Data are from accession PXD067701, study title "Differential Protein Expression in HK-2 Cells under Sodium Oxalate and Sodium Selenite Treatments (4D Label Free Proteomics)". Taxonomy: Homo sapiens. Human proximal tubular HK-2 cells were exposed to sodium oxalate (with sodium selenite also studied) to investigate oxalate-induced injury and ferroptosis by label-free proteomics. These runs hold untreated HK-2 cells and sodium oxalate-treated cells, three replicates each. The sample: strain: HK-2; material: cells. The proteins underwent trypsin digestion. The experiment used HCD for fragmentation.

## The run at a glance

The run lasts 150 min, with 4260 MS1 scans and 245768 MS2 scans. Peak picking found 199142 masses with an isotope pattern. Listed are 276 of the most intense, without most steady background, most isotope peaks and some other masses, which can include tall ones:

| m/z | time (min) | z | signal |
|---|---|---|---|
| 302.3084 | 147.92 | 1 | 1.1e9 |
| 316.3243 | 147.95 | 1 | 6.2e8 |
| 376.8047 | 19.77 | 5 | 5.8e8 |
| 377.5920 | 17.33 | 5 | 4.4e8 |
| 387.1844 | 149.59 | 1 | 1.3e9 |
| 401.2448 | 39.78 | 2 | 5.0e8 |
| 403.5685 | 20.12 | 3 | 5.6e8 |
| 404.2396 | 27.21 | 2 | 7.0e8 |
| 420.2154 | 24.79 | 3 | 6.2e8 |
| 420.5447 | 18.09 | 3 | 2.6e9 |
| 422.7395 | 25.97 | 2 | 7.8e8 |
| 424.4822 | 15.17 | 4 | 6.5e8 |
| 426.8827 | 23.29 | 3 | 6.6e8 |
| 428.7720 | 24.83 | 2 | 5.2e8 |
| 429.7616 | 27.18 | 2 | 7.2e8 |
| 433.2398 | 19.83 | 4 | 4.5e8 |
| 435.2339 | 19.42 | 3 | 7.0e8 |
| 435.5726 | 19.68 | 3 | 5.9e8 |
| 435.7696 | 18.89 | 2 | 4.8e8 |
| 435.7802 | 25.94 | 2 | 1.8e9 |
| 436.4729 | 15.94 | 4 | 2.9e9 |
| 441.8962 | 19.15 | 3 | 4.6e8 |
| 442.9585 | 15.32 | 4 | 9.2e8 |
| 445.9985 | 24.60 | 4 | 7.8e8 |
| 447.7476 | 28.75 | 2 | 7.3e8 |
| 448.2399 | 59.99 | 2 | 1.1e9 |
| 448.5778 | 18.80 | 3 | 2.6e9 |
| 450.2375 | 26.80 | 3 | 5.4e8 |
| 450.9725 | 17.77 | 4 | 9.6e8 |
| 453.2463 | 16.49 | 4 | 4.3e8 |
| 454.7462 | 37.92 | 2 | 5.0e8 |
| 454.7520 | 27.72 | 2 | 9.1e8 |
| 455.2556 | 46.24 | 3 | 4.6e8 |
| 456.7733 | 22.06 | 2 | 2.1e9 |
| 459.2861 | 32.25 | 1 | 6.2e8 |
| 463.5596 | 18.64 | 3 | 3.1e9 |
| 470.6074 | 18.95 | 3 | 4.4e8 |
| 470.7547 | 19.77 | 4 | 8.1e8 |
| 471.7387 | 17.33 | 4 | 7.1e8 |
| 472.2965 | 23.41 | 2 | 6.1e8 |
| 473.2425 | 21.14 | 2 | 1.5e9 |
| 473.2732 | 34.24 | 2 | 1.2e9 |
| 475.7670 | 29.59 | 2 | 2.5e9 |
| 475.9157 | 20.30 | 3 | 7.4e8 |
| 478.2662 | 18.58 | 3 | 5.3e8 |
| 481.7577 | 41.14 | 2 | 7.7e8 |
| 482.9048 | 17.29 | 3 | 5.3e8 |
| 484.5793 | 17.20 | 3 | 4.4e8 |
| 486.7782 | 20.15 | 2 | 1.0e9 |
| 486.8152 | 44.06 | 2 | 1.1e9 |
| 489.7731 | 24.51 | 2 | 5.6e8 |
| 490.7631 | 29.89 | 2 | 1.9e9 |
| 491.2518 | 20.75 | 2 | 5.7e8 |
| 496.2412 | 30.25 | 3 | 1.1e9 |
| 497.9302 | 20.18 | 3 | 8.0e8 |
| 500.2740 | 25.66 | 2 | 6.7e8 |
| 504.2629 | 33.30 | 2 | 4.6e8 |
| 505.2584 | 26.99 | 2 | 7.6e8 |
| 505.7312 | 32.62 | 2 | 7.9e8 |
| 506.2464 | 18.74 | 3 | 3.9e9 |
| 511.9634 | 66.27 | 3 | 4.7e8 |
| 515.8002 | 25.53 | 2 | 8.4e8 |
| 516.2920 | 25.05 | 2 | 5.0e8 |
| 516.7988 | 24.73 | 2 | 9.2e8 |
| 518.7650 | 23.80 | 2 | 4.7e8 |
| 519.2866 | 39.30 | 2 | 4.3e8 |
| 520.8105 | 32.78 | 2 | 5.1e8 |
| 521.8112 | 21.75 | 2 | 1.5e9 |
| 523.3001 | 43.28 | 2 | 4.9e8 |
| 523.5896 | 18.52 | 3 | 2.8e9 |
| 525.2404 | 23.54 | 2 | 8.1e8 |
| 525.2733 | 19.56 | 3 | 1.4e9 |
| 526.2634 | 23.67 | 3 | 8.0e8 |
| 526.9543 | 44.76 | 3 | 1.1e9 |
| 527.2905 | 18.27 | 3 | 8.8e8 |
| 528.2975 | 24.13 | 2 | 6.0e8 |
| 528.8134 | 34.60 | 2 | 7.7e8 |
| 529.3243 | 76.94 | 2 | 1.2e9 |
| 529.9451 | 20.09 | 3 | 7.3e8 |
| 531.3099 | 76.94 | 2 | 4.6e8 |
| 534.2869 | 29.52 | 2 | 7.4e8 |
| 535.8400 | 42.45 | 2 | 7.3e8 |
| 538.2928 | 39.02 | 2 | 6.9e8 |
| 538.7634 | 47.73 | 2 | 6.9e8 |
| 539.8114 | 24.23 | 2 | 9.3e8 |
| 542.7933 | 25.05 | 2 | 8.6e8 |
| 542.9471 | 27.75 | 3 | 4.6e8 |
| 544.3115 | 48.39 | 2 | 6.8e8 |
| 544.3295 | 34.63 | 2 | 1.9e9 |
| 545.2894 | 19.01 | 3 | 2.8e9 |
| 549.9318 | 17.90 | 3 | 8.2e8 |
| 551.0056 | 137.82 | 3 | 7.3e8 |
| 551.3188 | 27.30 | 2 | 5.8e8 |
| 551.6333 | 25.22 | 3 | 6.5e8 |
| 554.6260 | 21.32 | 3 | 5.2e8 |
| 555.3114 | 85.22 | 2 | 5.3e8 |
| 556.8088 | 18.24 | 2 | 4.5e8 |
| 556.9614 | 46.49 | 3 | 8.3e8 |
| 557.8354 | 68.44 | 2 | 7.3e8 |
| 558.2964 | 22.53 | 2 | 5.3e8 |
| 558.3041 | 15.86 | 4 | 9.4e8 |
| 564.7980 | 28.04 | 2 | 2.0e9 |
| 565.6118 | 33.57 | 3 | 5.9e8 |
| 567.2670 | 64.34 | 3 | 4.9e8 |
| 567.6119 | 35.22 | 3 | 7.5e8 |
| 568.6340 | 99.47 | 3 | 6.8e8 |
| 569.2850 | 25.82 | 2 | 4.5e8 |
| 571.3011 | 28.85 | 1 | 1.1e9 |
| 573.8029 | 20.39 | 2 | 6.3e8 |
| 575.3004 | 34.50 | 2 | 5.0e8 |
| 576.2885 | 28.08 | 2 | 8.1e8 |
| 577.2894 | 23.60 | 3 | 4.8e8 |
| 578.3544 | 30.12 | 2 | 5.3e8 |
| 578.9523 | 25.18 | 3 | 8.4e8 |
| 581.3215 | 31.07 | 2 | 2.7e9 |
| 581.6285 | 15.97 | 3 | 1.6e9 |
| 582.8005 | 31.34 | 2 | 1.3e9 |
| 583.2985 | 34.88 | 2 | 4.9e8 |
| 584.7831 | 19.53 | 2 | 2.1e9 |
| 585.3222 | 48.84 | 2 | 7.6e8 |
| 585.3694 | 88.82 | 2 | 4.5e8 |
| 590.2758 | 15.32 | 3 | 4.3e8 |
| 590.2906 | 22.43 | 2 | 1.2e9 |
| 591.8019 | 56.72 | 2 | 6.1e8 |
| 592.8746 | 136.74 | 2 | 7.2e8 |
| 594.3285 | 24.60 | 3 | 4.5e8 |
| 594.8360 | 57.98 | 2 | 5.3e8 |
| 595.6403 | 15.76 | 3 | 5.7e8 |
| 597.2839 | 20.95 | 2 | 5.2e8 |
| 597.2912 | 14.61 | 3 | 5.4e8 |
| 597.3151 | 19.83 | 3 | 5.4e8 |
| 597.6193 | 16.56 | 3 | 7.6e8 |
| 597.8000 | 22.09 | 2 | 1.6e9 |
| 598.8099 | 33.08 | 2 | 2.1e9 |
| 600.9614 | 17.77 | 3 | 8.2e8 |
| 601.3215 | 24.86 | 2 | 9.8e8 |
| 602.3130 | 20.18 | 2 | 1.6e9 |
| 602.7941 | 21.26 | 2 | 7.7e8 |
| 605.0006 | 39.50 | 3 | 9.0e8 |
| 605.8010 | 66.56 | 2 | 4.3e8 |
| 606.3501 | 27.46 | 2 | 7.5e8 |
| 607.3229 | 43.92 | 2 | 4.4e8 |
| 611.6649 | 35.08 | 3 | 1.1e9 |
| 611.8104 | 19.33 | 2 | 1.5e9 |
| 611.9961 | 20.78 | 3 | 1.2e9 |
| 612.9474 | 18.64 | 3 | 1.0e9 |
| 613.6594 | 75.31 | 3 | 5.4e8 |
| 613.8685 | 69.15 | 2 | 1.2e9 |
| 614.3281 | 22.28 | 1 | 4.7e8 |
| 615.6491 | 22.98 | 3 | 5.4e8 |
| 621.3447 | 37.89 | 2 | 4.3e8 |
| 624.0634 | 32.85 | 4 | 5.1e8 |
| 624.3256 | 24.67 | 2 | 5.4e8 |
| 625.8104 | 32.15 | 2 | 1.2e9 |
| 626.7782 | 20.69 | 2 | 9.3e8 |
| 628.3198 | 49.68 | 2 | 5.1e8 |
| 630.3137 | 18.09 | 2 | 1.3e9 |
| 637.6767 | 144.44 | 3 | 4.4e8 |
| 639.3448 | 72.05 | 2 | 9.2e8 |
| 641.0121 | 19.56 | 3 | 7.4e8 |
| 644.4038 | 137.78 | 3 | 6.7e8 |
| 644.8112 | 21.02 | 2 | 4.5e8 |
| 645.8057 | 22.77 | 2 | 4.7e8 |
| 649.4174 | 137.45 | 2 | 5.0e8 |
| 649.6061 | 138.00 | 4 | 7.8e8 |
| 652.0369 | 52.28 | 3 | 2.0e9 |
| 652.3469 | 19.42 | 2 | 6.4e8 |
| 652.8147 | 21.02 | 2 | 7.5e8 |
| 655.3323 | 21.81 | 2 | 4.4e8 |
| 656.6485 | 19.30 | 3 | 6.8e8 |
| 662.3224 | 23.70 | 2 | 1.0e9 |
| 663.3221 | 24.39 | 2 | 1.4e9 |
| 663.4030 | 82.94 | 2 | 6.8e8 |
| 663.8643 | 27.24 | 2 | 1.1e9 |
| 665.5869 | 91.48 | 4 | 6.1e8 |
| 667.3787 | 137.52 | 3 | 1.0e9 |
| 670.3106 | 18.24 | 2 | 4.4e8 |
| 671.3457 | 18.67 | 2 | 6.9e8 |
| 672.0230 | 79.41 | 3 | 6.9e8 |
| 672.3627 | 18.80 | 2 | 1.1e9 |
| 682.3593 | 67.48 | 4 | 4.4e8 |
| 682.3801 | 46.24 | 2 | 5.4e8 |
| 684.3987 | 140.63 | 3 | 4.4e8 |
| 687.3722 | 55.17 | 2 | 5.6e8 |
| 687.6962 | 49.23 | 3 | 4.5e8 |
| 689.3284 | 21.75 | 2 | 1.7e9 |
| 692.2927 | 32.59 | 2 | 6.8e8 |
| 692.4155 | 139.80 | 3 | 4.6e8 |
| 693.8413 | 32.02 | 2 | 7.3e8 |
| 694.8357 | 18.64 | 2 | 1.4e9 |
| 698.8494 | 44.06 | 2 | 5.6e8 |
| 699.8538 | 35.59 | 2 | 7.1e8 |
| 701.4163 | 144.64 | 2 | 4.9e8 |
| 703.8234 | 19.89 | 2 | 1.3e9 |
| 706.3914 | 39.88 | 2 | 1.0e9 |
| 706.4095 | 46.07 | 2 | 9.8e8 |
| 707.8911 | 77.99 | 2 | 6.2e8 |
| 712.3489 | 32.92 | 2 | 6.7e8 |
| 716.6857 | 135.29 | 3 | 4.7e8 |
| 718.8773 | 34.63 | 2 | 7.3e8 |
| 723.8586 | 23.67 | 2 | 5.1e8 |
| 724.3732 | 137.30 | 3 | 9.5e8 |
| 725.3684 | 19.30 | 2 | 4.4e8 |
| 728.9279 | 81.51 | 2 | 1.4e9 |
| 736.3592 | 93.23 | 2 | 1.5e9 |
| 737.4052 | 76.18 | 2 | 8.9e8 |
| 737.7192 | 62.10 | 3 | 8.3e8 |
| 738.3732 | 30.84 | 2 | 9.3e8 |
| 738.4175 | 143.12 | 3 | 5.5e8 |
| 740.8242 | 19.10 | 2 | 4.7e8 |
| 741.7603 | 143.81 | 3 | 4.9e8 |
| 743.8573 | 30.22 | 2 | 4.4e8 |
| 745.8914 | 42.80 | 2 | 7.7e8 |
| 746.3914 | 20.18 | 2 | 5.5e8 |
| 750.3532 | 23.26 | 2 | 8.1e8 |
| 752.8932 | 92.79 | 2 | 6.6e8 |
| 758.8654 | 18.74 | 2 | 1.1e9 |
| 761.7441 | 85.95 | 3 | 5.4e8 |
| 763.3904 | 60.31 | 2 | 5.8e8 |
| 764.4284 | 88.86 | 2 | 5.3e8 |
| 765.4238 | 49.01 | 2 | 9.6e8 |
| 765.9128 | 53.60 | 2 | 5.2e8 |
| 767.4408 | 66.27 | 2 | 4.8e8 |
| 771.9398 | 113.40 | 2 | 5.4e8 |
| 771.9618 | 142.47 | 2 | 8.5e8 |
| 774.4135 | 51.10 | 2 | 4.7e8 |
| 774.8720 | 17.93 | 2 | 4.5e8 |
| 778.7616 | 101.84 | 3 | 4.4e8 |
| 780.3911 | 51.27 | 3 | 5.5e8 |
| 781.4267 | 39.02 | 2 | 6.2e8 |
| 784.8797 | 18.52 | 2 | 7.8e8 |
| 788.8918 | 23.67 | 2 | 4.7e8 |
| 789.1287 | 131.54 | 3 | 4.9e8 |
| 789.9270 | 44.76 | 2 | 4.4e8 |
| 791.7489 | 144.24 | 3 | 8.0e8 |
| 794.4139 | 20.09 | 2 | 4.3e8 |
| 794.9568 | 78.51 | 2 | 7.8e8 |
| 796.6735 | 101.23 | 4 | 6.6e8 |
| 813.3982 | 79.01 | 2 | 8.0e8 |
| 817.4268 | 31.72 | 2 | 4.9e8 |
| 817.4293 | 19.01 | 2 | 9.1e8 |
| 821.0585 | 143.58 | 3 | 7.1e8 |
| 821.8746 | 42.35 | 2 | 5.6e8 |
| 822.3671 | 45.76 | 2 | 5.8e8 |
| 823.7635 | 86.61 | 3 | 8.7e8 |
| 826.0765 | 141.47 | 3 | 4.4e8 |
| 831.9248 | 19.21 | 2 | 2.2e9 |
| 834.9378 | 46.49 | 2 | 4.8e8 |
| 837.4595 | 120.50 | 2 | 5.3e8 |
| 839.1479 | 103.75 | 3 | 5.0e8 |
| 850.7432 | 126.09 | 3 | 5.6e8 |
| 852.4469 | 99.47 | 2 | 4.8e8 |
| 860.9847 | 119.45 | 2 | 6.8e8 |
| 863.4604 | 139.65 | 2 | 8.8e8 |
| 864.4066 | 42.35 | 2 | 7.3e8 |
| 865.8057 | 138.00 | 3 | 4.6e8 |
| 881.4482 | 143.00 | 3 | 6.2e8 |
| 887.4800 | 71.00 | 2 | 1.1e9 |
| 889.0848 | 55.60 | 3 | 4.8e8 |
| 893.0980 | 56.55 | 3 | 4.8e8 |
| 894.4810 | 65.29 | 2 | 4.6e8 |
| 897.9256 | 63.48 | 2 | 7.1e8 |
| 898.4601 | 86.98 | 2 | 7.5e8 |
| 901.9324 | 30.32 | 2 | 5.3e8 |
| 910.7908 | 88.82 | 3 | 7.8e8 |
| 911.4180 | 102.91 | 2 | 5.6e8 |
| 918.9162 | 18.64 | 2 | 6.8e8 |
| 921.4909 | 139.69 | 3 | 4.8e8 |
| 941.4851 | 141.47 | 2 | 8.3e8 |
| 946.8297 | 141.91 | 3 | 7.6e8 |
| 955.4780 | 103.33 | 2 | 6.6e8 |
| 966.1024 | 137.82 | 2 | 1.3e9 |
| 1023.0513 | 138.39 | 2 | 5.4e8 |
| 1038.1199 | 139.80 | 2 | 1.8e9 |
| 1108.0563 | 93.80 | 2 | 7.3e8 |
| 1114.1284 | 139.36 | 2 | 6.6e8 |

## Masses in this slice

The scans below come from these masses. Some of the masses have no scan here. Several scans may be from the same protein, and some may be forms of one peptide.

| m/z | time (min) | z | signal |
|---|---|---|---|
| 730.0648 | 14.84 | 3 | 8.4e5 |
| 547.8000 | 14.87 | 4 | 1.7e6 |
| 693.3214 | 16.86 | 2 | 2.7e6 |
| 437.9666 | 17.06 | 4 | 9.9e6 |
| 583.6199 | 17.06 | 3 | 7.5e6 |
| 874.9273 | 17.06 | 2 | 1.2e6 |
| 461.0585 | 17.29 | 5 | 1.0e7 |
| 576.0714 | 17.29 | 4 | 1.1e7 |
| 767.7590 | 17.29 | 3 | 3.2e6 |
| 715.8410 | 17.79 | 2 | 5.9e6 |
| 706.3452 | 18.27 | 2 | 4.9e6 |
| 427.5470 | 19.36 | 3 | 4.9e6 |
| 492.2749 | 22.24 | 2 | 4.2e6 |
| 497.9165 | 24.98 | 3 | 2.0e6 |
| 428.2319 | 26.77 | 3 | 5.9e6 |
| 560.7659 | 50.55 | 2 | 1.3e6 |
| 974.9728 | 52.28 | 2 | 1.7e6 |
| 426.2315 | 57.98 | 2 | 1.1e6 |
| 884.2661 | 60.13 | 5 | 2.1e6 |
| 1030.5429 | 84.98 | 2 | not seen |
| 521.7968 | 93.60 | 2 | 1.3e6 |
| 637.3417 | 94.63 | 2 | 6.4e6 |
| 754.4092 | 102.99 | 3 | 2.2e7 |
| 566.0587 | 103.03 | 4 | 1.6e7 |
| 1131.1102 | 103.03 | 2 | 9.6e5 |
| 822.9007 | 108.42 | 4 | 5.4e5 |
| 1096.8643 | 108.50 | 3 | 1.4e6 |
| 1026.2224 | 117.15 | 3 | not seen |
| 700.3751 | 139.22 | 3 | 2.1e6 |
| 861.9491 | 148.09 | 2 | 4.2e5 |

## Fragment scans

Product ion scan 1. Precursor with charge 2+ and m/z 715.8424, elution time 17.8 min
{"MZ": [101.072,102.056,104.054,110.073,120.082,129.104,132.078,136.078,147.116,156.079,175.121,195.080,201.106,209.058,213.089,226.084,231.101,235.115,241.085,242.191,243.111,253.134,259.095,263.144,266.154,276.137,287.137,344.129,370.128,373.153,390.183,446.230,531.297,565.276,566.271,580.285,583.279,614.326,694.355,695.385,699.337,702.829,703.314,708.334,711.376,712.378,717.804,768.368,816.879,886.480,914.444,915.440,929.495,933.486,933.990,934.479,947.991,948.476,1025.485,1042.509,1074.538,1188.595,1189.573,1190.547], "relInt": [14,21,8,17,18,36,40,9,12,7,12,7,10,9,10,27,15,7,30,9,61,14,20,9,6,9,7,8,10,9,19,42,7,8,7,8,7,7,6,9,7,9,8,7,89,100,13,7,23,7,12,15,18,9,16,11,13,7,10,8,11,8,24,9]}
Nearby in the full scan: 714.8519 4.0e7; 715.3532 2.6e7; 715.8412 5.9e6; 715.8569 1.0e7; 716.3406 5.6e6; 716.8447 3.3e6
Peptide: NQFQSDPPAPSDK (prob. 99%)
Fragment matches:
| m/z | ion |
|---|---|
| 147.116 | y(1) +K |
| 446.230 | y(4) +PSD |
| 614.326 | y(6) +PA |
| 711.376 | y(7) +P |
| 243.111 | b(2) +NQ |
| 390.183 | b(3) +F |
| 129.104 | y(1)-H2O |
| 694.355 | y(7)-NH3 |
| 226.084 | b(2)-NH3 |
| 373.153 | b(3)-NH3 |
| 266.154 | internal-PPA |
| 101.072 | immonium Q |
| 120.082 | immonium F |

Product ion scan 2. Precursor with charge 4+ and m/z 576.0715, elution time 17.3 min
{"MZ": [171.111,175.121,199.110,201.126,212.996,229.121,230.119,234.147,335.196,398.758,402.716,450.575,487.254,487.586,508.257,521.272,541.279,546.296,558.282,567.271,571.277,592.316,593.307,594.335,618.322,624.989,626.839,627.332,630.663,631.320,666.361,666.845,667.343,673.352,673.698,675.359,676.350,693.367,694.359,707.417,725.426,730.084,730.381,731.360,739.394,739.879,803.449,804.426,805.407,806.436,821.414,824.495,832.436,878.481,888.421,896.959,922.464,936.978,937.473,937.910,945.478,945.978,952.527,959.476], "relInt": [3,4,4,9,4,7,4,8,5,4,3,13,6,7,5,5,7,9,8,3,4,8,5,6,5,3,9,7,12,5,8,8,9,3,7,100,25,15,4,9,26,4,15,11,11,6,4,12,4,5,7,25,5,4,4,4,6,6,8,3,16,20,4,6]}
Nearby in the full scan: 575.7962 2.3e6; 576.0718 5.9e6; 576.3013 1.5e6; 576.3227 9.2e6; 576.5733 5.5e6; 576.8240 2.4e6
Peptide: LGIKPESVQPHRPTTNPNTSK (prob. 99%)
Fragment matches:
| m/z | ion |
|---|---|
| 234.147 | y(2) +SK |
| 335.196 | y(3) +T |
| 546.296 | y(5) +PN |
| 959.476 | y(9) |
| 626.839 | y(11)^2+ +HR |
| 675.359 | y(12)^2+ +P |
| 450.575 | y(12)^3+ |
| 739.394 | y(13)^2+ +Q |
| 832.436 | y(15)^2+ +SV |
| 896.959 | y(16)^2+ +E |
| 945.478 | y(17)^2+ +P |
| 630.663 | y(17)^3+ |
| 673.352 | y(18)^3+ +K |
| 171.111 | b(2) +LG |
| 725.426 | b(7) |
| 824.495 | b(8) +V |
| 878.481 | b(16)^2+ |
| 618.322 | y(11)-NH3^2+ |
| 666.361 | y(12)-H2O^2+ |
| 666.845 | y(12)-NH3^2+ |
| 730.381 | y(13)-H2O^2+ |
| 936.978 | y(17)-NH3^2+ |
| 707.417 | b(7)-H2O |
| 199.110 | internal-PT |
| 667.343 | y(12)-NH3^2+ iso1 |
| 937.473 | y(17)-NH3^2+ iso1 |
| 945.978 | y(17)^2+ iso1 |

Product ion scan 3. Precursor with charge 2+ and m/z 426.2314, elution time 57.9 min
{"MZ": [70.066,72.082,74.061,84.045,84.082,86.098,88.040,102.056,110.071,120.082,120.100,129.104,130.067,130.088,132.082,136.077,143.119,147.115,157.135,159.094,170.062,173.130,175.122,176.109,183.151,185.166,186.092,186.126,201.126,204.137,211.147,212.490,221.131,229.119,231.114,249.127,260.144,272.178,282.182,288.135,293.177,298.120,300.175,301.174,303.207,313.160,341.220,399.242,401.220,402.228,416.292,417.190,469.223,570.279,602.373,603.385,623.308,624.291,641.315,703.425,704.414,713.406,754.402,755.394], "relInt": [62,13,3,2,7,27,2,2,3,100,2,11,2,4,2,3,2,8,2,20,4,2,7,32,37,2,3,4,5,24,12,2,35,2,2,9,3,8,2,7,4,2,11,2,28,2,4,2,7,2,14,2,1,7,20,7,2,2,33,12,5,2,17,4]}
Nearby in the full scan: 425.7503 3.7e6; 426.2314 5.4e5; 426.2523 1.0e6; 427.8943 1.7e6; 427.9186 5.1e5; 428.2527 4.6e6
Peptide: PLATYMR (prob. 98%)
Fragment matches:
| m/z | ion |
|---|---|
| 175.122 | y(1) +R |
| 570.279 | y(4) +TYM |
| 641.315 | y(5) +A |
| 754.402 | y(6) +L |
| 211.147 | b(2) +PL |
| 282.182 | b(3) +A |
| 623.308 | y(5)-H2O |
| 624.291 | y(5)-NH3 |
| 183.151 | a(2) |
| 70.066 | immonium P |
| 74.061 | immonium T |
| 86.098 | immonium L/I |
| 136.077 | immonium Y |

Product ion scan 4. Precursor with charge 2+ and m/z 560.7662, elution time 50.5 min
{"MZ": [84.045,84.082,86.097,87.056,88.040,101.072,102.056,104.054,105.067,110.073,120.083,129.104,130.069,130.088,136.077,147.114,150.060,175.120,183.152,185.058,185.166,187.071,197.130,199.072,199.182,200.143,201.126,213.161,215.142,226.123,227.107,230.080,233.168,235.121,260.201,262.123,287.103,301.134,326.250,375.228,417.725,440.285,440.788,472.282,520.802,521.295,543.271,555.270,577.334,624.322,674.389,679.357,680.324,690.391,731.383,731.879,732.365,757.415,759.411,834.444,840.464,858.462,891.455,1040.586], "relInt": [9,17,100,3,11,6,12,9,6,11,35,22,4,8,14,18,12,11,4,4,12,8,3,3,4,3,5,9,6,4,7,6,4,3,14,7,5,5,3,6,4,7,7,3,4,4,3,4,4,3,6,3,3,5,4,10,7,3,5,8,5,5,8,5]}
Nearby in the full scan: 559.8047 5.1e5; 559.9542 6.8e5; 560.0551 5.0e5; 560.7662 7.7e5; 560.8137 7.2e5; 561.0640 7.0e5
Peptide: DNGC(cam)IWDLK (prob. 99%)
Fragment matches:
| m/z | ion |
|---|---|
| 147.114 | y(1) +K |
| 260.201 | y(2) +L |
| 375.228 | y(3) +D |
| 674.389 | y(5) +IW |
| 834.444 | y(6) +C(cam) |
| 417.725 | y(6)^2+ |
| 891.455 | y(7) +G |
| 230.080 | b(2) +DN |
| 287.103 | b(3) +G |
| 129.104 | y(1)-H2O |
| 130.088 | y(1)-NH3 |
| 88.040 | a(1) |
| 84.082 | immonium K-NH3 |
| 86.097 | immonium L/I |
| 87.056 | immonium N |

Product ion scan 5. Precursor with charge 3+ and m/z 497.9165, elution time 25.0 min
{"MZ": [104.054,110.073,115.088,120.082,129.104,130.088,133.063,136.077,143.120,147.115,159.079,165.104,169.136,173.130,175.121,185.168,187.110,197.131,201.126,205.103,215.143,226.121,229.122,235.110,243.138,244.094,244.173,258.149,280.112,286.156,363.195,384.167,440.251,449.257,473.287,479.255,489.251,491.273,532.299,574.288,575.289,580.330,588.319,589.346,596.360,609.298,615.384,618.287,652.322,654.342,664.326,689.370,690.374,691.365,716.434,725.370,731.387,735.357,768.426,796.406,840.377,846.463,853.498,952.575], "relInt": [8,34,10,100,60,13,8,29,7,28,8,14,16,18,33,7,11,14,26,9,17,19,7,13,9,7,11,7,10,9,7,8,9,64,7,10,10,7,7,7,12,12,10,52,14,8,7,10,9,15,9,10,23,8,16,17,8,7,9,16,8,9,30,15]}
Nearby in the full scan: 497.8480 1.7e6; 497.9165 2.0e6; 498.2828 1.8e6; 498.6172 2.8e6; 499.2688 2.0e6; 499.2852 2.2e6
Peptide: FQC(cam)FLAHDQAVR (prob. 70%)
Fragment matches:
| m/z | ion |
|---|---|
| 175.121 | y(1) +R |
| 473.287 | y(4) +QAV |
| 588.319 | y(5) +D |
| 725.370 | y(6) +H |
| 363.195 | y(6)^2+ |
| 796.406 | y(7) +A |
| 664.326 | y(11)-NH3^2+ |
| 110.073 | immonium H |
| 120.082 | immonium F |

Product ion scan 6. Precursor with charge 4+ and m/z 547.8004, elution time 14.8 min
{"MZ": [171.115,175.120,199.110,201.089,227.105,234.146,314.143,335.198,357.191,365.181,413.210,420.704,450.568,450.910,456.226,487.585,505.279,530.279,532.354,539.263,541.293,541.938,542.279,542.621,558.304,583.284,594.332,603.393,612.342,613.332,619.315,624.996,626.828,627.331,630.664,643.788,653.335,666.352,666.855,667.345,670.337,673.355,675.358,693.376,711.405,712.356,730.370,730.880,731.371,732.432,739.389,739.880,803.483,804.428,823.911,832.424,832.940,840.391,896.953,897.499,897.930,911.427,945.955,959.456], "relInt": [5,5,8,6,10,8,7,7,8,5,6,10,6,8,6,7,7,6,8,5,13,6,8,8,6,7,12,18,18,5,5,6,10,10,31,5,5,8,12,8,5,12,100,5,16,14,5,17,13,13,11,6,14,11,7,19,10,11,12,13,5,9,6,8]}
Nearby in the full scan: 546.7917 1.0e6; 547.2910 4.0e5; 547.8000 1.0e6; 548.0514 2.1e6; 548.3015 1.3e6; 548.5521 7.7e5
Against scan 2, the neutral mass is about 113.08 Da lighter. The peaks in common include scan 2's y(11)^2+, y(12)^2+, y(12)^3+, y(13)^2+, y(15)^2+, y(16)^2+, y(17)^3+ and y(18)^3+. Moved by the same mass: that scan's b(7) to 612.342 (b(6) here), b(8) to 711.405 (b(7) here).
Peptide: GIKPESVQPHRPTTNPNTSK (prob. 99%)
Fragment matches:
| m/z | ion |
|---|---|
| 234.146 | y(2) +SK |
| 335.198 | y(3) +T |
| 558.304 | y(10)^2+ |
| 626.828 | y(11)^2+ +H |
| 675.358 | y(12)^2+ +P |
| 450.568 | y(12)^3+ |
| 739.389 | y(13)^2+ +Q |
| 832.424 | y(15)^2+ +SV |
| 896.953 | y(16)^2+ +E |
| 630.664 | y(17)^3+ +P |
| 673.355 | y(18)^3+ +K |
| 171.115 | b(2) +GI |
| 612.342 | b(6) |
| 711.405 | b(7) +V |
| 666.352 | y(12)-H2O^2+ |
| 666.855 | y(12)-NH3^2+ |
| 730.370 | y(13)-H2O^2+ |
| 730.880 | y(13)-NH3^2+ |
| 823.911 | y(15)-NH3^2+ |
| 594.332 | b(6)-H2O |
| 199.110 | internal-PT |
| 227.105 | internal-PE |
| 627.331 | y(11)^2+ iso1 |

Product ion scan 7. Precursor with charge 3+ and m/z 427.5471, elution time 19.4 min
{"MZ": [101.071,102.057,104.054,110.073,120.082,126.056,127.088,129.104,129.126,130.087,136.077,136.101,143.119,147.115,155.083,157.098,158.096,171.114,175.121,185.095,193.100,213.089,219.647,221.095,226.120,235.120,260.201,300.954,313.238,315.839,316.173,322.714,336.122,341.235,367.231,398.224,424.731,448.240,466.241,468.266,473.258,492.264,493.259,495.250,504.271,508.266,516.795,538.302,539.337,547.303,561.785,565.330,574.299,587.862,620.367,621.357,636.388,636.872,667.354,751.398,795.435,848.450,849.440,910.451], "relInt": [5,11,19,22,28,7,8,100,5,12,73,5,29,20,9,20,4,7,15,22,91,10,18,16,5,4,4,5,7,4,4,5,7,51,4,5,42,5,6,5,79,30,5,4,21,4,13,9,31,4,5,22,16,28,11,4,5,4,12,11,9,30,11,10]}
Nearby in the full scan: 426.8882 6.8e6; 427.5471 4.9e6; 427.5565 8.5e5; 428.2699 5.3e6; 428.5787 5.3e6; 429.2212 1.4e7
Peptide: GYDPPMKPYGR (prob. 99%)
Fragment matches:
| m/z | ion |
|---|---|
| 175.121 | y(1) +R |
| 492.264 | y(4) +PYG |
| 751.398 | y(6) +MK |
| 848.450 | y(7) +P |
| 424.731 | y(7)^2+ |
| 473.258 | y(8)^2+ +P |
| 315.839 | y(8)^3+ |
| 221.095 | b(2) +GY |
| 336.122 | b(3) +D |
| 158.096 | y(1)-NH3 |
| 193.100 | a(2) |
| 104.054 | immonium M |
| 136.077 | immonium Y |
| 316.173 | y(8)^3+ iso1 |

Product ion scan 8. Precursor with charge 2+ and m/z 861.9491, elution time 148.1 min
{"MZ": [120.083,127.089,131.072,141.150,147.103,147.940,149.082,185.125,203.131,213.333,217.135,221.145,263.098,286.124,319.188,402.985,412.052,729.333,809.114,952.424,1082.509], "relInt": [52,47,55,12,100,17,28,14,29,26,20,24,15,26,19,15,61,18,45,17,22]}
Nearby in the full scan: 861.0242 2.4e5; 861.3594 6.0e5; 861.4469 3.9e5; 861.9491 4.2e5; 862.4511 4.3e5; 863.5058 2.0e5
Peptide: no confident match

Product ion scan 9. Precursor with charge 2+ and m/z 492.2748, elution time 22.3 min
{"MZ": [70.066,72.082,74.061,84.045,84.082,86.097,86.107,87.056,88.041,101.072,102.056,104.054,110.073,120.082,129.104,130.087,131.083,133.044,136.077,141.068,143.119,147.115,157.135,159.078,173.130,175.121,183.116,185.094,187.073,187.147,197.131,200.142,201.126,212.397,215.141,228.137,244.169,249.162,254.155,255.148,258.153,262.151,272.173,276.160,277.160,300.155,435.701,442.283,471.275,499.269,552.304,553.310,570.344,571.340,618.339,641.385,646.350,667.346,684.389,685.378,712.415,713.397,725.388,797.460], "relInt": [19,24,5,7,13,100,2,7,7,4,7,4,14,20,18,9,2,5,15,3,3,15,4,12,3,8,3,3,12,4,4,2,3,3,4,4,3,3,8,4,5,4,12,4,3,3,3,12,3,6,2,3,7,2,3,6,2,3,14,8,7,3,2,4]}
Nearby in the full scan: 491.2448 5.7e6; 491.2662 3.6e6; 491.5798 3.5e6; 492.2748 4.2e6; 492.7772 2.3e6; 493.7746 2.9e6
Peptide: DALNQGLPR (prob. 99%)
Fragment matches:
| m/z | ion |
|---|---|
| 175.121 | y(1) +R |
| 272.173 | y(2) +P |
| 442.283 | y(4) +GL |
| 570.344 | y(5) +Q |
| 684.389 | y(6) +N |
| 797.460 | y(7) +L |
| 187.073 | b(2) +DA |
| 300.155 | b(3) +L |
| 255.148 | y(2)-NH3 |
| 553.310 | y(5)-NH3 |
| 277.160 | y(5)-NH3^2+ |
| 667.346 | y(6)-NH3 |
| 88.041 | a(1) |
| 159.078 | a(2) |
| 200.142 | internal-LN-CO |
| 228.137 | internal-LN |
| 70.066 | immonium P |
| 84.045 | immonium Q-NH3 |
| 86.097 | immonium L/I |
| 87.056 | immonium N |
| 101.072 | immonium Q |

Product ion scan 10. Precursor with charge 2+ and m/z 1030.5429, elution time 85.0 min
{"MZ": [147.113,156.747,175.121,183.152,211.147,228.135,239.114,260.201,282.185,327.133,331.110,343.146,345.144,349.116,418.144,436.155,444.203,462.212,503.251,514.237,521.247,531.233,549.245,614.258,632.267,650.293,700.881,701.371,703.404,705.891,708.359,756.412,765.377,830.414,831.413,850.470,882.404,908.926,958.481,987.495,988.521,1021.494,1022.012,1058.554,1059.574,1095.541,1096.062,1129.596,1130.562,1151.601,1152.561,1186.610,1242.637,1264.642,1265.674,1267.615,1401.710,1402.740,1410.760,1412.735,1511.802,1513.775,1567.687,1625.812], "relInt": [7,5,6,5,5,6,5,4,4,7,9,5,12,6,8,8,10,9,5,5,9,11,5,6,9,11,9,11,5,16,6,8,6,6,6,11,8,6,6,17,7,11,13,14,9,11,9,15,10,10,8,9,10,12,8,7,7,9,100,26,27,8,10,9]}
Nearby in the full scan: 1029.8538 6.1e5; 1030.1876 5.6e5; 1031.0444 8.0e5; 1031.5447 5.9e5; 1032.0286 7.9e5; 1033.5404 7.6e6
Peptide: STC(cam)SLTPALAAHFSENLIK (prob. 99%)
Fragment matches:
| m/z | ion |
|---|---|
| 147.113 | y(1) +K |
| 260.201 | y(2) +I |
| 703.404 | y(6) |
| 850.470 | y(7) +F |
| 1058.554 | y(9) +AH |
| 1129.596 | y(10) +A |
| 1410.760 | y(13) +PAL |
| 705.891 | y(13)^2+ |
| 1511.802 | y(14) +T |
| 756.412 | y(14)^2+ |
| 349.116 | b(3) +STC(cam) |
| 436.155 | b(4) +S |
| 650.293 | b(6) +LT |
| 331.110 | b(3)-H2O |
| 418.144 | b(4)-H2O |
| 531.233 | b(5)-H2O |
| 632.267 | b(6)-H2O |
| 1022.012 | p-NH3^2+ |
| 228.135 | internal-NL |

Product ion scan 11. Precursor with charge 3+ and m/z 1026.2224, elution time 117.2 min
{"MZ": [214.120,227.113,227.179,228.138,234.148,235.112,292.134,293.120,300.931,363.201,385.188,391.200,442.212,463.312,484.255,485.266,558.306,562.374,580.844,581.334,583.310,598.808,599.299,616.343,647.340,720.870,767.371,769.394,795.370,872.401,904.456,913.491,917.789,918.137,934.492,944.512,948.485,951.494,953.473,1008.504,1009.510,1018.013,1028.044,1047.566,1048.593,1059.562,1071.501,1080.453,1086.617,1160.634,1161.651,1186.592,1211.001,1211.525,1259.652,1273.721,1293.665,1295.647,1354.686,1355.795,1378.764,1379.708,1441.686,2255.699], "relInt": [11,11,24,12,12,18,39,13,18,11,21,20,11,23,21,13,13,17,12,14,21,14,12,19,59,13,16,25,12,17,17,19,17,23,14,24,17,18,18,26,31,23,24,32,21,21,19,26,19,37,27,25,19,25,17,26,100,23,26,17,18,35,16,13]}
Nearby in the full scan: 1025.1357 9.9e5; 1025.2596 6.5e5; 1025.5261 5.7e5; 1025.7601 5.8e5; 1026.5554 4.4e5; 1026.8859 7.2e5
Peptide: LLVHVDQELLIYEAFPHDSQLGQGNLK (prob. 90%)
Fragment matches:
| m/z | ion |
|---|---|
| 616.343 | y(6) |
| 944.512 | y(9) +SQL |
| 1059.562 | y(10) +D |
| 598.808 | y(11)^2+ +H |
| 1293.665 | y(12) +P |
| 647.340 | y(12)^2+ |
| 720.870 | y(13)^2+ +F |
| 227.179 | b(2) +LL |
| 463.312 | b(4) +VH |
| 562.374 | b(5) +V |
| 934.492 | b(8) +DQE |
| 1047.566 | b(9) +L |
| 580.844 | b(10)^2+ +L |
| 1259.652 | b(22)^2+ |

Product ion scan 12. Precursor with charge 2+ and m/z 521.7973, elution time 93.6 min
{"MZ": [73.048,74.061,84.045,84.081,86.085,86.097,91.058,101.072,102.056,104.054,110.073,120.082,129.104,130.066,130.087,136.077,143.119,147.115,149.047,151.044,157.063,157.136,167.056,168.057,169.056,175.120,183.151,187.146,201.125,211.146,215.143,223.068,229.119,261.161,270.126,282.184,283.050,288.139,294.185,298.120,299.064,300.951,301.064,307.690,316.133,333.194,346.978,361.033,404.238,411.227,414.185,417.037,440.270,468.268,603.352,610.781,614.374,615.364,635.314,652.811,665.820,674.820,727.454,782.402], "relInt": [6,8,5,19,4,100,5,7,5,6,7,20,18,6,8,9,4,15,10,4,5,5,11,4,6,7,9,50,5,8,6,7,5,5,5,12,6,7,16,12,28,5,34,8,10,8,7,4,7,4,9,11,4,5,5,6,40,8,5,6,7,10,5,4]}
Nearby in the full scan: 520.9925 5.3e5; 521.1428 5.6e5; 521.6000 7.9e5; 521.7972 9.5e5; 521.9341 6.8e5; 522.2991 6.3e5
Peptide: EWIPLAWK (prob. 95%)
Fragment matches:
| m/z | ion |
|---|---|
| 147.115 | y(1) +K |
| 333.194 | y(2) +W |
| 404.238 | y(3) +A |
| 614.374 | y(5) +PL |
| 307.690 | y(5)^2+ |
| 727.454 | y(6) +I |
| 316.133 | b(2) +EW |
| 129.104 | y(1)-H2O |
| 130.087 | y(1)-NH3 |
| 298.120 | b(2)-H2O |
| 102.056 | a(1) |
| 288.139 | a(2) |
| 282.184 | internal-PLA |
| 468.268 | internal-PLAW |
| 84.045 | immonium E-H2O |
| 84.081 | immonium K-NH3 |
| 86.097 | immonium L/I |

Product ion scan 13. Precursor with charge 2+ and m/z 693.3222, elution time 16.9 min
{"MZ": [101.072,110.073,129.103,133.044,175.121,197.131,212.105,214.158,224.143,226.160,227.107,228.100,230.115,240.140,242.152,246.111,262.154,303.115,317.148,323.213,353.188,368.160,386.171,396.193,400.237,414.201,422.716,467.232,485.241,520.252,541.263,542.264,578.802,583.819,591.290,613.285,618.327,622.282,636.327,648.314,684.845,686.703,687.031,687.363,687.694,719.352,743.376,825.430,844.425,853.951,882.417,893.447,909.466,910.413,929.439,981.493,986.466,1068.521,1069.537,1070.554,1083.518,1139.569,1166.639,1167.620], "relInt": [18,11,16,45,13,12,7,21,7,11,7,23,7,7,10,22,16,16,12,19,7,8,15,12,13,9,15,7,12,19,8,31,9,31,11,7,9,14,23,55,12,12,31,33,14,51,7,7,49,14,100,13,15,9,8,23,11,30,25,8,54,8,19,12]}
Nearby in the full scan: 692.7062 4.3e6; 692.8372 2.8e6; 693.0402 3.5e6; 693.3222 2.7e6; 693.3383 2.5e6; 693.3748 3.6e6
Peptide: AAC(cam)PGGEEVDGAPR (prob. 90%)
Fragment matches:
| m/z | ion |
|---|---|
| 175.121 | y(1) +R |
| 400.237 | y(4) +GAP |
| 743.376 | y(7) +EVD |
| 929.439 | y(9) +GE |
| 986.466 | y(10) +G |
| 1083.518 | y(11) +P |
| 542.264 | y(11)^2+ |
| 622.282 | y(12)^2+ +C(cam) |
| 303.115 | b(3) +AAC(cam) |
| 133.044 | immonium C(cam) |

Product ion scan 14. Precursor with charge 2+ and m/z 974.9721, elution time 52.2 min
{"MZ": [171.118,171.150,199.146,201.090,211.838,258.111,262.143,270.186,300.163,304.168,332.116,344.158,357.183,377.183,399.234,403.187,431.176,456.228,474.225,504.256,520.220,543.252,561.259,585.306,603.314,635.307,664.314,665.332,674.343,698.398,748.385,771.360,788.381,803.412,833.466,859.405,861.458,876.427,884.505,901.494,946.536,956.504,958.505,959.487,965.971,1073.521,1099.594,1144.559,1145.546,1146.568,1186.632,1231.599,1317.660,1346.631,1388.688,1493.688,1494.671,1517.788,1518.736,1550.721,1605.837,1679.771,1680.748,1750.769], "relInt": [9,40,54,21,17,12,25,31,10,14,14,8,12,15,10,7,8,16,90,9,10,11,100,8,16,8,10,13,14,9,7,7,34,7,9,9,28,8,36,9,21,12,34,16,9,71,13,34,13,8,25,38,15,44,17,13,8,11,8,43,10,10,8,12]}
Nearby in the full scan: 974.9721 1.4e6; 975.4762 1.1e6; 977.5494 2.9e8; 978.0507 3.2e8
Peptide: VVAEGFDSAN(deam)GINISPDDK (prob. 95%)
Fragment matches:
| m/z | ion |
|---|---|
| 262.143 | y(2) +DK |
| 474.225 | y(4) +PD |
| 561.259 | y(5) +S |
| 674.343 | y(6) +I |
| 788.381 | y(7) +N |
| 958.505 | y(9) +GI |
| 1073.521 | y(10) +N(deam) |
| 1144.559 | y(11) +A |
| 1231.599 | y(12) +S |
| 1346.631 | y(13) +D |
| 1493.688 | y(14) +F |
| 1550.721 | y(15) +G |
| 1679.771 | y(16) +E |
| 1750.769 | y(17) +A |
| 199.146 | b(2) +VV |
| 270.186 | b(3) +A |
| 399.234 | b(4) +E |
| 603.314 | b(6) +GF |
| 876.427 | b(9) +DSA |
| 1388.688 | b(14) |
| 543.252 | y(5)-H2O |
| 771.360 | y(7)-NH3 |
| 585.306 | b(6)-H2O |
| 171.150 | a(2) |
| 965.971 | p-H2O^2+ |
| 201.090 | internal-AE |
| 258.111 | internal-AEG |
| 357.183 | internal-VAEG |

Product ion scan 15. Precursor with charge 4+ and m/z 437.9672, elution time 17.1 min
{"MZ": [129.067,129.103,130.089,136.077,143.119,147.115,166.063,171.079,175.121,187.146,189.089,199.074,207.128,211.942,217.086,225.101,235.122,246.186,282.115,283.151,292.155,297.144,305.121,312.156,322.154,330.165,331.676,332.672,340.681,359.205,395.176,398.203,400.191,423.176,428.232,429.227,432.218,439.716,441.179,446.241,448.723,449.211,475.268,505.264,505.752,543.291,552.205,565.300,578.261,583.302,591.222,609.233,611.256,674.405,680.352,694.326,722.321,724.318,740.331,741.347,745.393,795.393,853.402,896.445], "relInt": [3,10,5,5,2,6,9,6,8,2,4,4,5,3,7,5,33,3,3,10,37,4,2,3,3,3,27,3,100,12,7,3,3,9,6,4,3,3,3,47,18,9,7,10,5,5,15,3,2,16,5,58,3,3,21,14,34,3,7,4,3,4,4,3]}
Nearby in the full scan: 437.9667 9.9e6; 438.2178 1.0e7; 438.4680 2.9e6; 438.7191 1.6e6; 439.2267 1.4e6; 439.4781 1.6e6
Peptide: ESSHEGLITDPHSPSR (prob. 99%)
Fragment matches:
| m/z | ion |
|---|---|
| 175.121 | y(1) +R |
| 359.205 | y(3) +PS |
| 446.241 | y(4) +S |
| 583.302 | y(5) +H |
| 292.155 | y(5)^2+ |
| 680.352 | y(6) +P |
| 340.681 | y(6)^2+ |
| 795.393 | y(7) +D |
| 896.445 | y(8) +T |
| 448.723 | y(8)^2+ |
| 505.264 | y(9)^2+ +I |
| 217.086 | b(2) +ES |
| 441.179 | b(4) +SH |
| 740.331 | b(7) +EGL |
| 428.232 | y(4)-H2O |
| 283.151 | y(5)-H2O^2+ |
| 331.676 | y(6)-H2O^2+ |
| 439.716 | y(8)-H2O^2+ |
| 199.074 | b(2)-H2O |
| 552.205 | b(5)-H2O |
| 609.233 | b(6)-H2O |
| 305.121 | b(6)-H2O^2+ |
| 722.321 | b(7)-H2O |
| 189.089 | a(2) |
| 207.128 | internal-PH-CO |
| 225.101 | internal-SH |
| 235.122 | internal-PH |
| 322.154 | internal-PHS |

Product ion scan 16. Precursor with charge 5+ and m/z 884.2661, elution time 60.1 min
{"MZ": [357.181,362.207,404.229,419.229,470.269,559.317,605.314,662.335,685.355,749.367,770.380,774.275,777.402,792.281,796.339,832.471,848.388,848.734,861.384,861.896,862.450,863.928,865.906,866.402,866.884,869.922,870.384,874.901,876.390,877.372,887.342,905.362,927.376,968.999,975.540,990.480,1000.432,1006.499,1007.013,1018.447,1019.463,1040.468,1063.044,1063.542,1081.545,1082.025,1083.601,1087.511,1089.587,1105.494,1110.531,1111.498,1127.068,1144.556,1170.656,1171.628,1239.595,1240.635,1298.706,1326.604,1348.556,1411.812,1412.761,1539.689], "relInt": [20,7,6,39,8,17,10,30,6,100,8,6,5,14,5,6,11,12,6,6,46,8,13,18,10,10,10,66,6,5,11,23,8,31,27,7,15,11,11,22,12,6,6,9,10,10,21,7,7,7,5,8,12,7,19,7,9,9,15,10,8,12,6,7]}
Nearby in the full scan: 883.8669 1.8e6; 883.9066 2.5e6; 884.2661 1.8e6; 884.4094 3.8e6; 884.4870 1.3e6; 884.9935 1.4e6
Peptide: no confident match

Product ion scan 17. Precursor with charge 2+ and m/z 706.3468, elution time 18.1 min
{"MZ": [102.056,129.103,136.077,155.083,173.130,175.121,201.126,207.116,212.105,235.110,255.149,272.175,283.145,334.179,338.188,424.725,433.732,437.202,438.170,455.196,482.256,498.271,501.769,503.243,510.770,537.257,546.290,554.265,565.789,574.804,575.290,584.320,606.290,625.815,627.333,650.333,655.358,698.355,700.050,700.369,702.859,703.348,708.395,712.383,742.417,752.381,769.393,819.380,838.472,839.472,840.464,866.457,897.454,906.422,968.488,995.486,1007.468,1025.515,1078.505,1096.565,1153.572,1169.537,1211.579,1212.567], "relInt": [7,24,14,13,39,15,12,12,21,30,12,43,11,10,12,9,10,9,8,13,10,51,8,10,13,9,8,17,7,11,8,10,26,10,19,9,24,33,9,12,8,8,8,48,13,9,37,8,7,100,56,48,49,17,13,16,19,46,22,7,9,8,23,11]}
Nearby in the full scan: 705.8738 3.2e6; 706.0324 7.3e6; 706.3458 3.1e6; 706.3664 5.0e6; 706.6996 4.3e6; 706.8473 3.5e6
Peptide: YAVATSTNTPC(cam)AR (prob. 90%)
Fragment matches:
| m/z | ion |
|---|---|
| 175.121 | y(1) +R |
| 503.243 | y(4) +PC(cam)A |
| 819.380 | y(7) +TNT |
| 906.422 | y(8) +S |
| 1007.468 | y(9) +T |
| 1078.505 | y(10) +A |
| 235.110 | b(2) +YA |
| 334.179 | b(3) +V |
| 575.290 | b(6)-H2O |
| 207.116 | a(2) |
| 136.077 | immonium Y |

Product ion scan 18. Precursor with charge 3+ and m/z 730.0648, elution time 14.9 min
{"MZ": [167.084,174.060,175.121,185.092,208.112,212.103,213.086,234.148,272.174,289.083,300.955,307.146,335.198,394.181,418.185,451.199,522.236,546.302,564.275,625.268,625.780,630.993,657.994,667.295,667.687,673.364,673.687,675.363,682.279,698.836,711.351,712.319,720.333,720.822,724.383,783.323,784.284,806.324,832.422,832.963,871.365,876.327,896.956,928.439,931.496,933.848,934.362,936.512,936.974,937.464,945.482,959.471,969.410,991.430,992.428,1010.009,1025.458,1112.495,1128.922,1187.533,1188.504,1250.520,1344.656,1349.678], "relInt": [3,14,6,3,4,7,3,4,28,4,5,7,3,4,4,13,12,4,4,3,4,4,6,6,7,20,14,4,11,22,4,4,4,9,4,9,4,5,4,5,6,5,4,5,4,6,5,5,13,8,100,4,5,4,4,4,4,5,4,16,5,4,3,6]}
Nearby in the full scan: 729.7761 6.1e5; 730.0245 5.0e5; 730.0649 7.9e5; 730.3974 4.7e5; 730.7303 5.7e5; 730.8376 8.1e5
Same neutral mass as scan 6, at another charge and at about the same time. Shared peaks include that scan's y(2), y(3), y(12)^2+, y(15)^2+ and y(16)^2+.
Peptide: GIKPESVQPHRPTTNPNTSK (prob. 85%)
Fragment matches:
| m/z | ion |
|---|---|
| 234.148 | y(2) +SK |
| 335.198 | y(3) +T |
| 959.471 | y(9) |
| 1349.678 | y(12) +PHR |
| 675.363 | y(12)^2+ |
| 832.422 | y(15)^2+ +SVQ |
| 896.956 | y(16)^2+ +E |
| 945.482 | y(17)^2+ +P |
| 936.512 | b(9) |
| 936.974 | y(17)-NH3^2+ |
| 724.383 | p-NH3^3+ |

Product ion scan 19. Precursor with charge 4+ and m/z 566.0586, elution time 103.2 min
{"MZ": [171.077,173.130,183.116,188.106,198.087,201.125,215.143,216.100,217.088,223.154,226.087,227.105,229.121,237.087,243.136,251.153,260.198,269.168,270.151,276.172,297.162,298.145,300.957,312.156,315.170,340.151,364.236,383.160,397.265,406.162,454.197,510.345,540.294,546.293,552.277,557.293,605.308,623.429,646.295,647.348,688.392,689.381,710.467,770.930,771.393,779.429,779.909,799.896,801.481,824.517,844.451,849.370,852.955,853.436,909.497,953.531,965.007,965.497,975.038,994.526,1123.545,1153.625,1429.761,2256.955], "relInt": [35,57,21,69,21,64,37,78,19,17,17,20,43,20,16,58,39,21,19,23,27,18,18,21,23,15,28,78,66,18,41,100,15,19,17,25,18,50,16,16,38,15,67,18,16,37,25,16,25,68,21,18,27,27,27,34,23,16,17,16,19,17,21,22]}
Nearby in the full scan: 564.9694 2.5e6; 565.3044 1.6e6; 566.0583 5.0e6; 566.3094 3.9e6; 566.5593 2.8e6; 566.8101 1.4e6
Peptide: NTVEIFKFEEAENSLLHLK (prob. 99%)
Fragment matches:
| m/z | ion |
|---|---|
| 260.198 | y(2) +LK |
| 397.265 | y(3) +H |
| 510.345 | y(4) +L |
| 623.429 | y(5) +L |
| 710.467 | y(6) +S |
| 824.517 | y(7) +N |
| 953.531 | y(8) +E |
| 1153.625 | y(10) +EA |
| 1429.761 | y(12) +FE |
| 779.429 | y(13)^2+ +K |
| 852.955 | y(14)^2+ +F |
| 909.497 | y(15)^2+ +I |
| 216.100 | b(2) +NT |
| 315.170 | b(3) +V |
| 557.293 | b(5) +EI |
| 844.451 | y(14)-NH3^2+ |
| 965.007 | y(16)-H2O^2+ |
| 965.497 | y(16)-NH3^2+ |
| 198.087 | b(2)-H2O |
| 297.162 | b(3)-H2O |
| 298.145 | b(3)-NH3 |
| 188.106 | a(2) |
| 364.236 | internal-LLH |
| 406.162 | internal-FEE |

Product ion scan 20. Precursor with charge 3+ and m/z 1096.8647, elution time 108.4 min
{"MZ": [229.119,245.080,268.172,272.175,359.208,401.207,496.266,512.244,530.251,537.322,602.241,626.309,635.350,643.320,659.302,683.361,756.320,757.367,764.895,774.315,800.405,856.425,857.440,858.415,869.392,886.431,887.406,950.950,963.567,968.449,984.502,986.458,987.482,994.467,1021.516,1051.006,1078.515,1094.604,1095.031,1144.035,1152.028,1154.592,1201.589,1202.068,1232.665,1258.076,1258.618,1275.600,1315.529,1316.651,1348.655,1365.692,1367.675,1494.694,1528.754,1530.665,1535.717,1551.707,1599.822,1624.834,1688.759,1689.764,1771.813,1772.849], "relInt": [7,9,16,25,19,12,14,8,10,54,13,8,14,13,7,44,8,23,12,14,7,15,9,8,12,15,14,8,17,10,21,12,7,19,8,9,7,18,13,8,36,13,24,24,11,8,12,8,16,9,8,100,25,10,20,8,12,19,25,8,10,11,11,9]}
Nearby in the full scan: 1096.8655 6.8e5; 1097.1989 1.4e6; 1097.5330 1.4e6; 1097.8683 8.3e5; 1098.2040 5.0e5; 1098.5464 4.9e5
Peptide: ATLDEEDLVDSLSEGDAYPNGLQVNFHSPR (prob. 99%)
Fragment matches:
| m/z | ion |
|---|---|
| 272.175 | y(2) +PR |
| 359.208 | y(3) +S |
| 496.266 | y(4) +H |
| 643.320 | y(5) +F |
| 757.367 | y(6) +N |
| 984.502 | y(8) +QV |
| 1154.592 | y(10) +GL |
| 1365.692 | y(12) +PN |
| 683.361 | y(12)^2+ |
| 1528.754 | y(13) +Y |
| 764.895 | y(13)^2+ |
| 1599.822 | y(14) +A |
| 800.405 | y(14)^2+ |
| 886.431 | y(16)^2+ +GD |
| 950.950 | y(17)^2+ +E |
| 994.467 | y(18)^2+ +S |
| 1051.006 | y(19)^2+ +L |
| 1152.028 | y(21)^2+ +DS |
| 1201.589 | y(22)^2+ +V |
| 401.207 | b(4) |
| 530.251 | b(5) +E |
| 774.315 | b(7) +ED |
| 887.406 | b(8) +L |
| 986.458 | b(9) +V |
| 1689.764 | b(16) |
| 626.309 | y(5)-NH3 |
| 1348.655 | y(12)-NH3 |
| 512.244 | b(5)-H2O |
| 756.320 | b(7)-H2O |
| 869.392 | b(8)-H2O |
| 968.449 | b(9)-H2O |
| 229.119 | internal-LD |

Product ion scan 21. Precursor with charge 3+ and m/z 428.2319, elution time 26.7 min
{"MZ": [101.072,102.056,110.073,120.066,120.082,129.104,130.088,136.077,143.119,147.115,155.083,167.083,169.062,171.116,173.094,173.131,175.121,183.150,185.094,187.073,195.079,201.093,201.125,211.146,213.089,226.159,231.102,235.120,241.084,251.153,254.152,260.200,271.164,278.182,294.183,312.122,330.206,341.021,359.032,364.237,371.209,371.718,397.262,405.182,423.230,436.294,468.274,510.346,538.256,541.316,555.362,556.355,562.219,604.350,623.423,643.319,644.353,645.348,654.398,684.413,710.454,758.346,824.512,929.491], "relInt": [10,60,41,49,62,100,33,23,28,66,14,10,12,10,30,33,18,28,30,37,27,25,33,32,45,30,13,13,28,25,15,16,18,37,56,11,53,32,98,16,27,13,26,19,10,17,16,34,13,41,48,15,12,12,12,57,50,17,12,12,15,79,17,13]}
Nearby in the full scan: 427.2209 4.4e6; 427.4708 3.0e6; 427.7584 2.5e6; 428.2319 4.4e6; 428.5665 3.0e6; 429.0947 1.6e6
Against scan 19, this peptide measures about 978.53 Da lighter. The peaks in common include that scan's y(2), y(3), y(4), y(5), y(6) and y(7).
Peptide: EEAENSLLHLK (prob. 99%)
Fragment matches:
| m/z | ion |
|---|---|
| 147.115 | y(1) +K |
| 260.200 | y(2) +L |
| 397.262 | y(3) +H |
| 510.346 | y(4) +L |
| 623.423 | y(5) +L |
| 710.454 | y(6) +S |
| 824.512 | y(7) +N |
| 129.104 | y(1)-H2O |
| 130.088 | y(1)-NH3 |
| 468.274 | y(8)-H2O^2+ |
| 241.084 | b(2)-H2O |
| 312.122 | b(3)-H2O |
| 102.056 | a(1) |
| 231.102 | a(2) |
| 110.073 | immonium H |

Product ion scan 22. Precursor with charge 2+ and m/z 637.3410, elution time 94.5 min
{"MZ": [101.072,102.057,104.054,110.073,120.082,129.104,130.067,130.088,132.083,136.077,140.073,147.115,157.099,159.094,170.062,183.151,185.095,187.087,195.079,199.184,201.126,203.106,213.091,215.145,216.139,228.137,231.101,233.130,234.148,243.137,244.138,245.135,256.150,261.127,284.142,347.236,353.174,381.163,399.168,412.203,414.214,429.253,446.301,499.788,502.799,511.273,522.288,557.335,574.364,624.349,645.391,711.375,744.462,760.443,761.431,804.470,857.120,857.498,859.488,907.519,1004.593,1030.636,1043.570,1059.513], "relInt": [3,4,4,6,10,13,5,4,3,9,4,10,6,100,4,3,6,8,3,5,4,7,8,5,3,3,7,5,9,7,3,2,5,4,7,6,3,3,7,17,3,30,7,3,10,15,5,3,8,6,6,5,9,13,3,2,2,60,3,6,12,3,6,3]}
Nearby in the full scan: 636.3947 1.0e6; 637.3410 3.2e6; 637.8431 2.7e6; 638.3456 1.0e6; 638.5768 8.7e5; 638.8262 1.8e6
Peptide: ETWPWQVLSK (prob. 99%)
Fragment matches:
| m/z | ion |
|---|---|
| 147.115 | y(1) +K |
| 234.148 | y(2) +S |
| 347.236 | y(3) +L |
| 446.301 | y(4) +V |
| 574.364 | y(5) +Q |
| 760.443 | y(6) +W |
| 857.498 | y(7) +P |
| 429.253 | y(7)^2+ |
| 1043.570 | y(8) +W |
| 522.288 | y(8)^2+ |
| 231.101 | b(2) +ET |
| 129.104 | y(1)-H2O |
| 130.088 | y(1)-NH3 |
| 216.139 | y(2)-H2O |
| 557.335 | y(5)-NH3 |
| 213.091 | b(2)-H2O |
| 399.168 | b(3)-H2O |
| 102.057 | a(1) |
| 203.106 | a(2) |
| 201.126 | internal-LS |
| 228.137 | internal-QV |
| 256.150 | internal-WP-CO |
| 284.142 | internal-WP |
| 412.203 | internal-PWQ |
| 511.273 | internal-PWQV |
| 101.072 | immonium Q |
| 159.094 | immonium W |

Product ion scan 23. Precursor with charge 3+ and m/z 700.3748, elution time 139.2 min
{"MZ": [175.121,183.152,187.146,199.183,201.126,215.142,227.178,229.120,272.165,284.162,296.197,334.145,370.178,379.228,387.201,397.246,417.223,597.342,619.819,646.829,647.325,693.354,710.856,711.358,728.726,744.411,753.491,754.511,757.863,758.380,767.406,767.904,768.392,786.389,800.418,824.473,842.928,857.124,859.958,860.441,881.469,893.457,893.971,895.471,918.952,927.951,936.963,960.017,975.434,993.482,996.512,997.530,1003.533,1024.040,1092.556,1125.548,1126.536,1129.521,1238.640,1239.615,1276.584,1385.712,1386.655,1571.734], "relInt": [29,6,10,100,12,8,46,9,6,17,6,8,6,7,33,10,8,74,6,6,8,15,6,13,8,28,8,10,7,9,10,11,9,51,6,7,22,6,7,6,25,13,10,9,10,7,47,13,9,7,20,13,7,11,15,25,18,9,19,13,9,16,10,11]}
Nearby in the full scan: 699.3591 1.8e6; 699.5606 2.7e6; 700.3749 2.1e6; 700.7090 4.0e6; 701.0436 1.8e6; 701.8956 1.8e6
Peptide: LLSTLGEFLEDHFPLPDR (prob. 99%)
Fragment matches:
| m/z | ion |
|---|---|
| 175.121 | y(1) +R |
| 387.201 | y(3) +PD |
| 597.342 | y(5) +PL |
| 744.411 | y(6) +F |
| 881.469 | y(7) +H |
| 996.512 | y(8) +D |
| 1125.548 | y(9) +E |
| 1238.640 | y(10) +L |
| 619.819 | y(10)^2+ |
| 1385.712 | y(11) +F |
| 693.354 | y(11)^2+ |
| 757.863 | y(12)^2+ +E |
| 786.389 | y(13)^2+ +G |
| 842.928 | y(14)^2+ +L |
| 893.457 | y(15)^2+ +T |
| 936.963 | y(16)^2+ +S |
| 227.178 | b(2) +LL |
| 800.418 | b(14)^2+ |
| 370.178 | y(3)-NH3 |
| 927.951 | y(16)-H2O^2+ |
| 296.197 | b(3)-H2O |
| 397.246 | b(4)-H2O |
| 199.183 | a(2) |
| 187.146 | internal-TL-CO |
| 201.126 | internal-LS |
| 215.142 | internal-TL |
| 272.165 | internal-TLG |
| 334.145 | internal-GEF |

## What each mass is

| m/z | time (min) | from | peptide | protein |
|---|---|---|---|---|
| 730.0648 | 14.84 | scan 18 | GIKPESVQPHRPTTNPNTSK | CSRP2 |
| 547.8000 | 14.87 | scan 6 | GIKPESVQPHRPTTNPNTSK | CSRP2 |
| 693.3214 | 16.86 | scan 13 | AAC(cam)PGGEEVDGAPR | GTF3C2 |
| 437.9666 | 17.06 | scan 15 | ESSHEGLITDPHSPSR | ECE1 |
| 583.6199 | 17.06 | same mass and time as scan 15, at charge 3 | ESSHEGLITDPHSPSR | ECE1 |
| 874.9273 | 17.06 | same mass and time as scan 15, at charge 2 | ESSHEGLITDPHSPSR | ECE1 |
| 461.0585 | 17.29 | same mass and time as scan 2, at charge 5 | LGIKPESVQPHRPTTNPNTSK | CSRP2 |
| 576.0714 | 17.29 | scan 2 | LGIKPESVQPHRPTTNPNTSK | CSRP2 |
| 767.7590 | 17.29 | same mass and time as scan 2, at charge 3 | LGIKPESVQPHRPTTNPNTSK | CSRP2 |
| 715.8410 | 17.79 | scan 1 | NQFQSDPPAPSDK | HEBP1 |
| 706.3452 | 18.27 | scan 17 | YAVATSTNTPC(cam)AR | CPSF1 |
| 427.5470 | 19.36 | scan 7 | GYDPPMKPYGR | HEBP1 |
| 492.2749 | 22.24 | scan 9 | DALNQGLPR | KIF22 |
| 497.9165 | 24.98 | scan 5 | FQC(cam)FLAHDQAVR (uncertain) | GTF3C2, if the peptide is right |
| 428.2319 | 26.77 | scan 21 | EEAENSLLHLK | PON2 |
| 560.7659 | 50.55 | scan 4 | DNGC(cam)IWDLK | GTF3C2 |
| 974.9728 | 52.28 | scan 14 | VVAEGFDSAN(deam)GINISPDDK | PON2 |
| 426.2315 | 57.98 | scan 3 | PLATYMR | RPL21 |
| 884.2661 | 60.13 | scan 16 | unassigned | - |
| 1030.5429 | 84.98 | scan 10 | STC(cam)SLTPALAAHFSENLIK | WAC |
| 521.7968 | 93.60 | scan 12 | EWIPLAWK | GTF3C2 |
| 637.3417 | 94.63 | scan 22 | ETWPWQVLSK | HEBP1 |
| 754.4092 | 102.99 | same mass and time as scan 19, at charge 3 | NTVEIFKFEEAENSLLHLK | PON2 |
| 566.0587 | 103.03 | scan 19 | NTVEIFKFEEAENSLLHLK | PON2 |
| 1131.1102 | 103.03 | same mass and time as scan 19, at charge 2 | NTVEIFKFEEAENSLLHLK | PON2 |
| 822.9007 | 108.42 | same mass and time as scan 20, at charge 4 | ATLDEEDLVDSLSEGDAYPNGLQVNFHSPR | ECE1 |
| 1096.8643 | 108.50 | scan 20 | ATLDEEDLVDSLSEGDAYPNGLQVNFHSPR | ECE1 |
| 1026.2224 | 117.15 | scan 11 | LLVHVDQELLIYEAFPHDSQLGQGNLK | CPSF1 |
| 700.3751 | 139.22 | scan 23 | LLSTLGEFLEDHFPLPDR | CENPK |
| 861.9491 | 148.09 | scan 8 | unassigned | - |

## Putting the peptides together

- Scans 1, 7 and 22: 3 peptides of Heme-binding protein 1 (HEBP1, Q9NRV9). These scans cover residues 14-23, 106-118 and 170-180 of its 189 residues.
- Scans 2, 6 and 18: 2 peptides of Cysteine and glycine-rich protein 2 (CSRP2, Q16527). These scans cover residues 88-108 of its 193 residues.
- Scans 4, 12 and 13: 3 peptides of General transcription factor 3C polypeptide 2 (GTF3C2, Q8WUA4). These scans cover residues 231-244, 329-336 and 466-474 of its 911 residues. Scan 5 may belong here too.
- Scans 11 and 17: 2 peptides of Cleavage and polyadenylation specificity factor subunit 1 (CPSF1, Q10570). These scans cover residues 863-889 and 1034-1046 of its 1443 residues.
- Scans 14, 19 and 21: 3 peptides of Serum paraoxonase/arylesterase 2 (PON2, Q15165). These scans cover residues 138-156 and 214-232 of its 354 residues.
- Scans 15 and 20: 2 peptides of Endothelin-converting enzyme 1 (ECE1, P42892). These scans cover residues 24-53 and 721-736 of its 770 residues.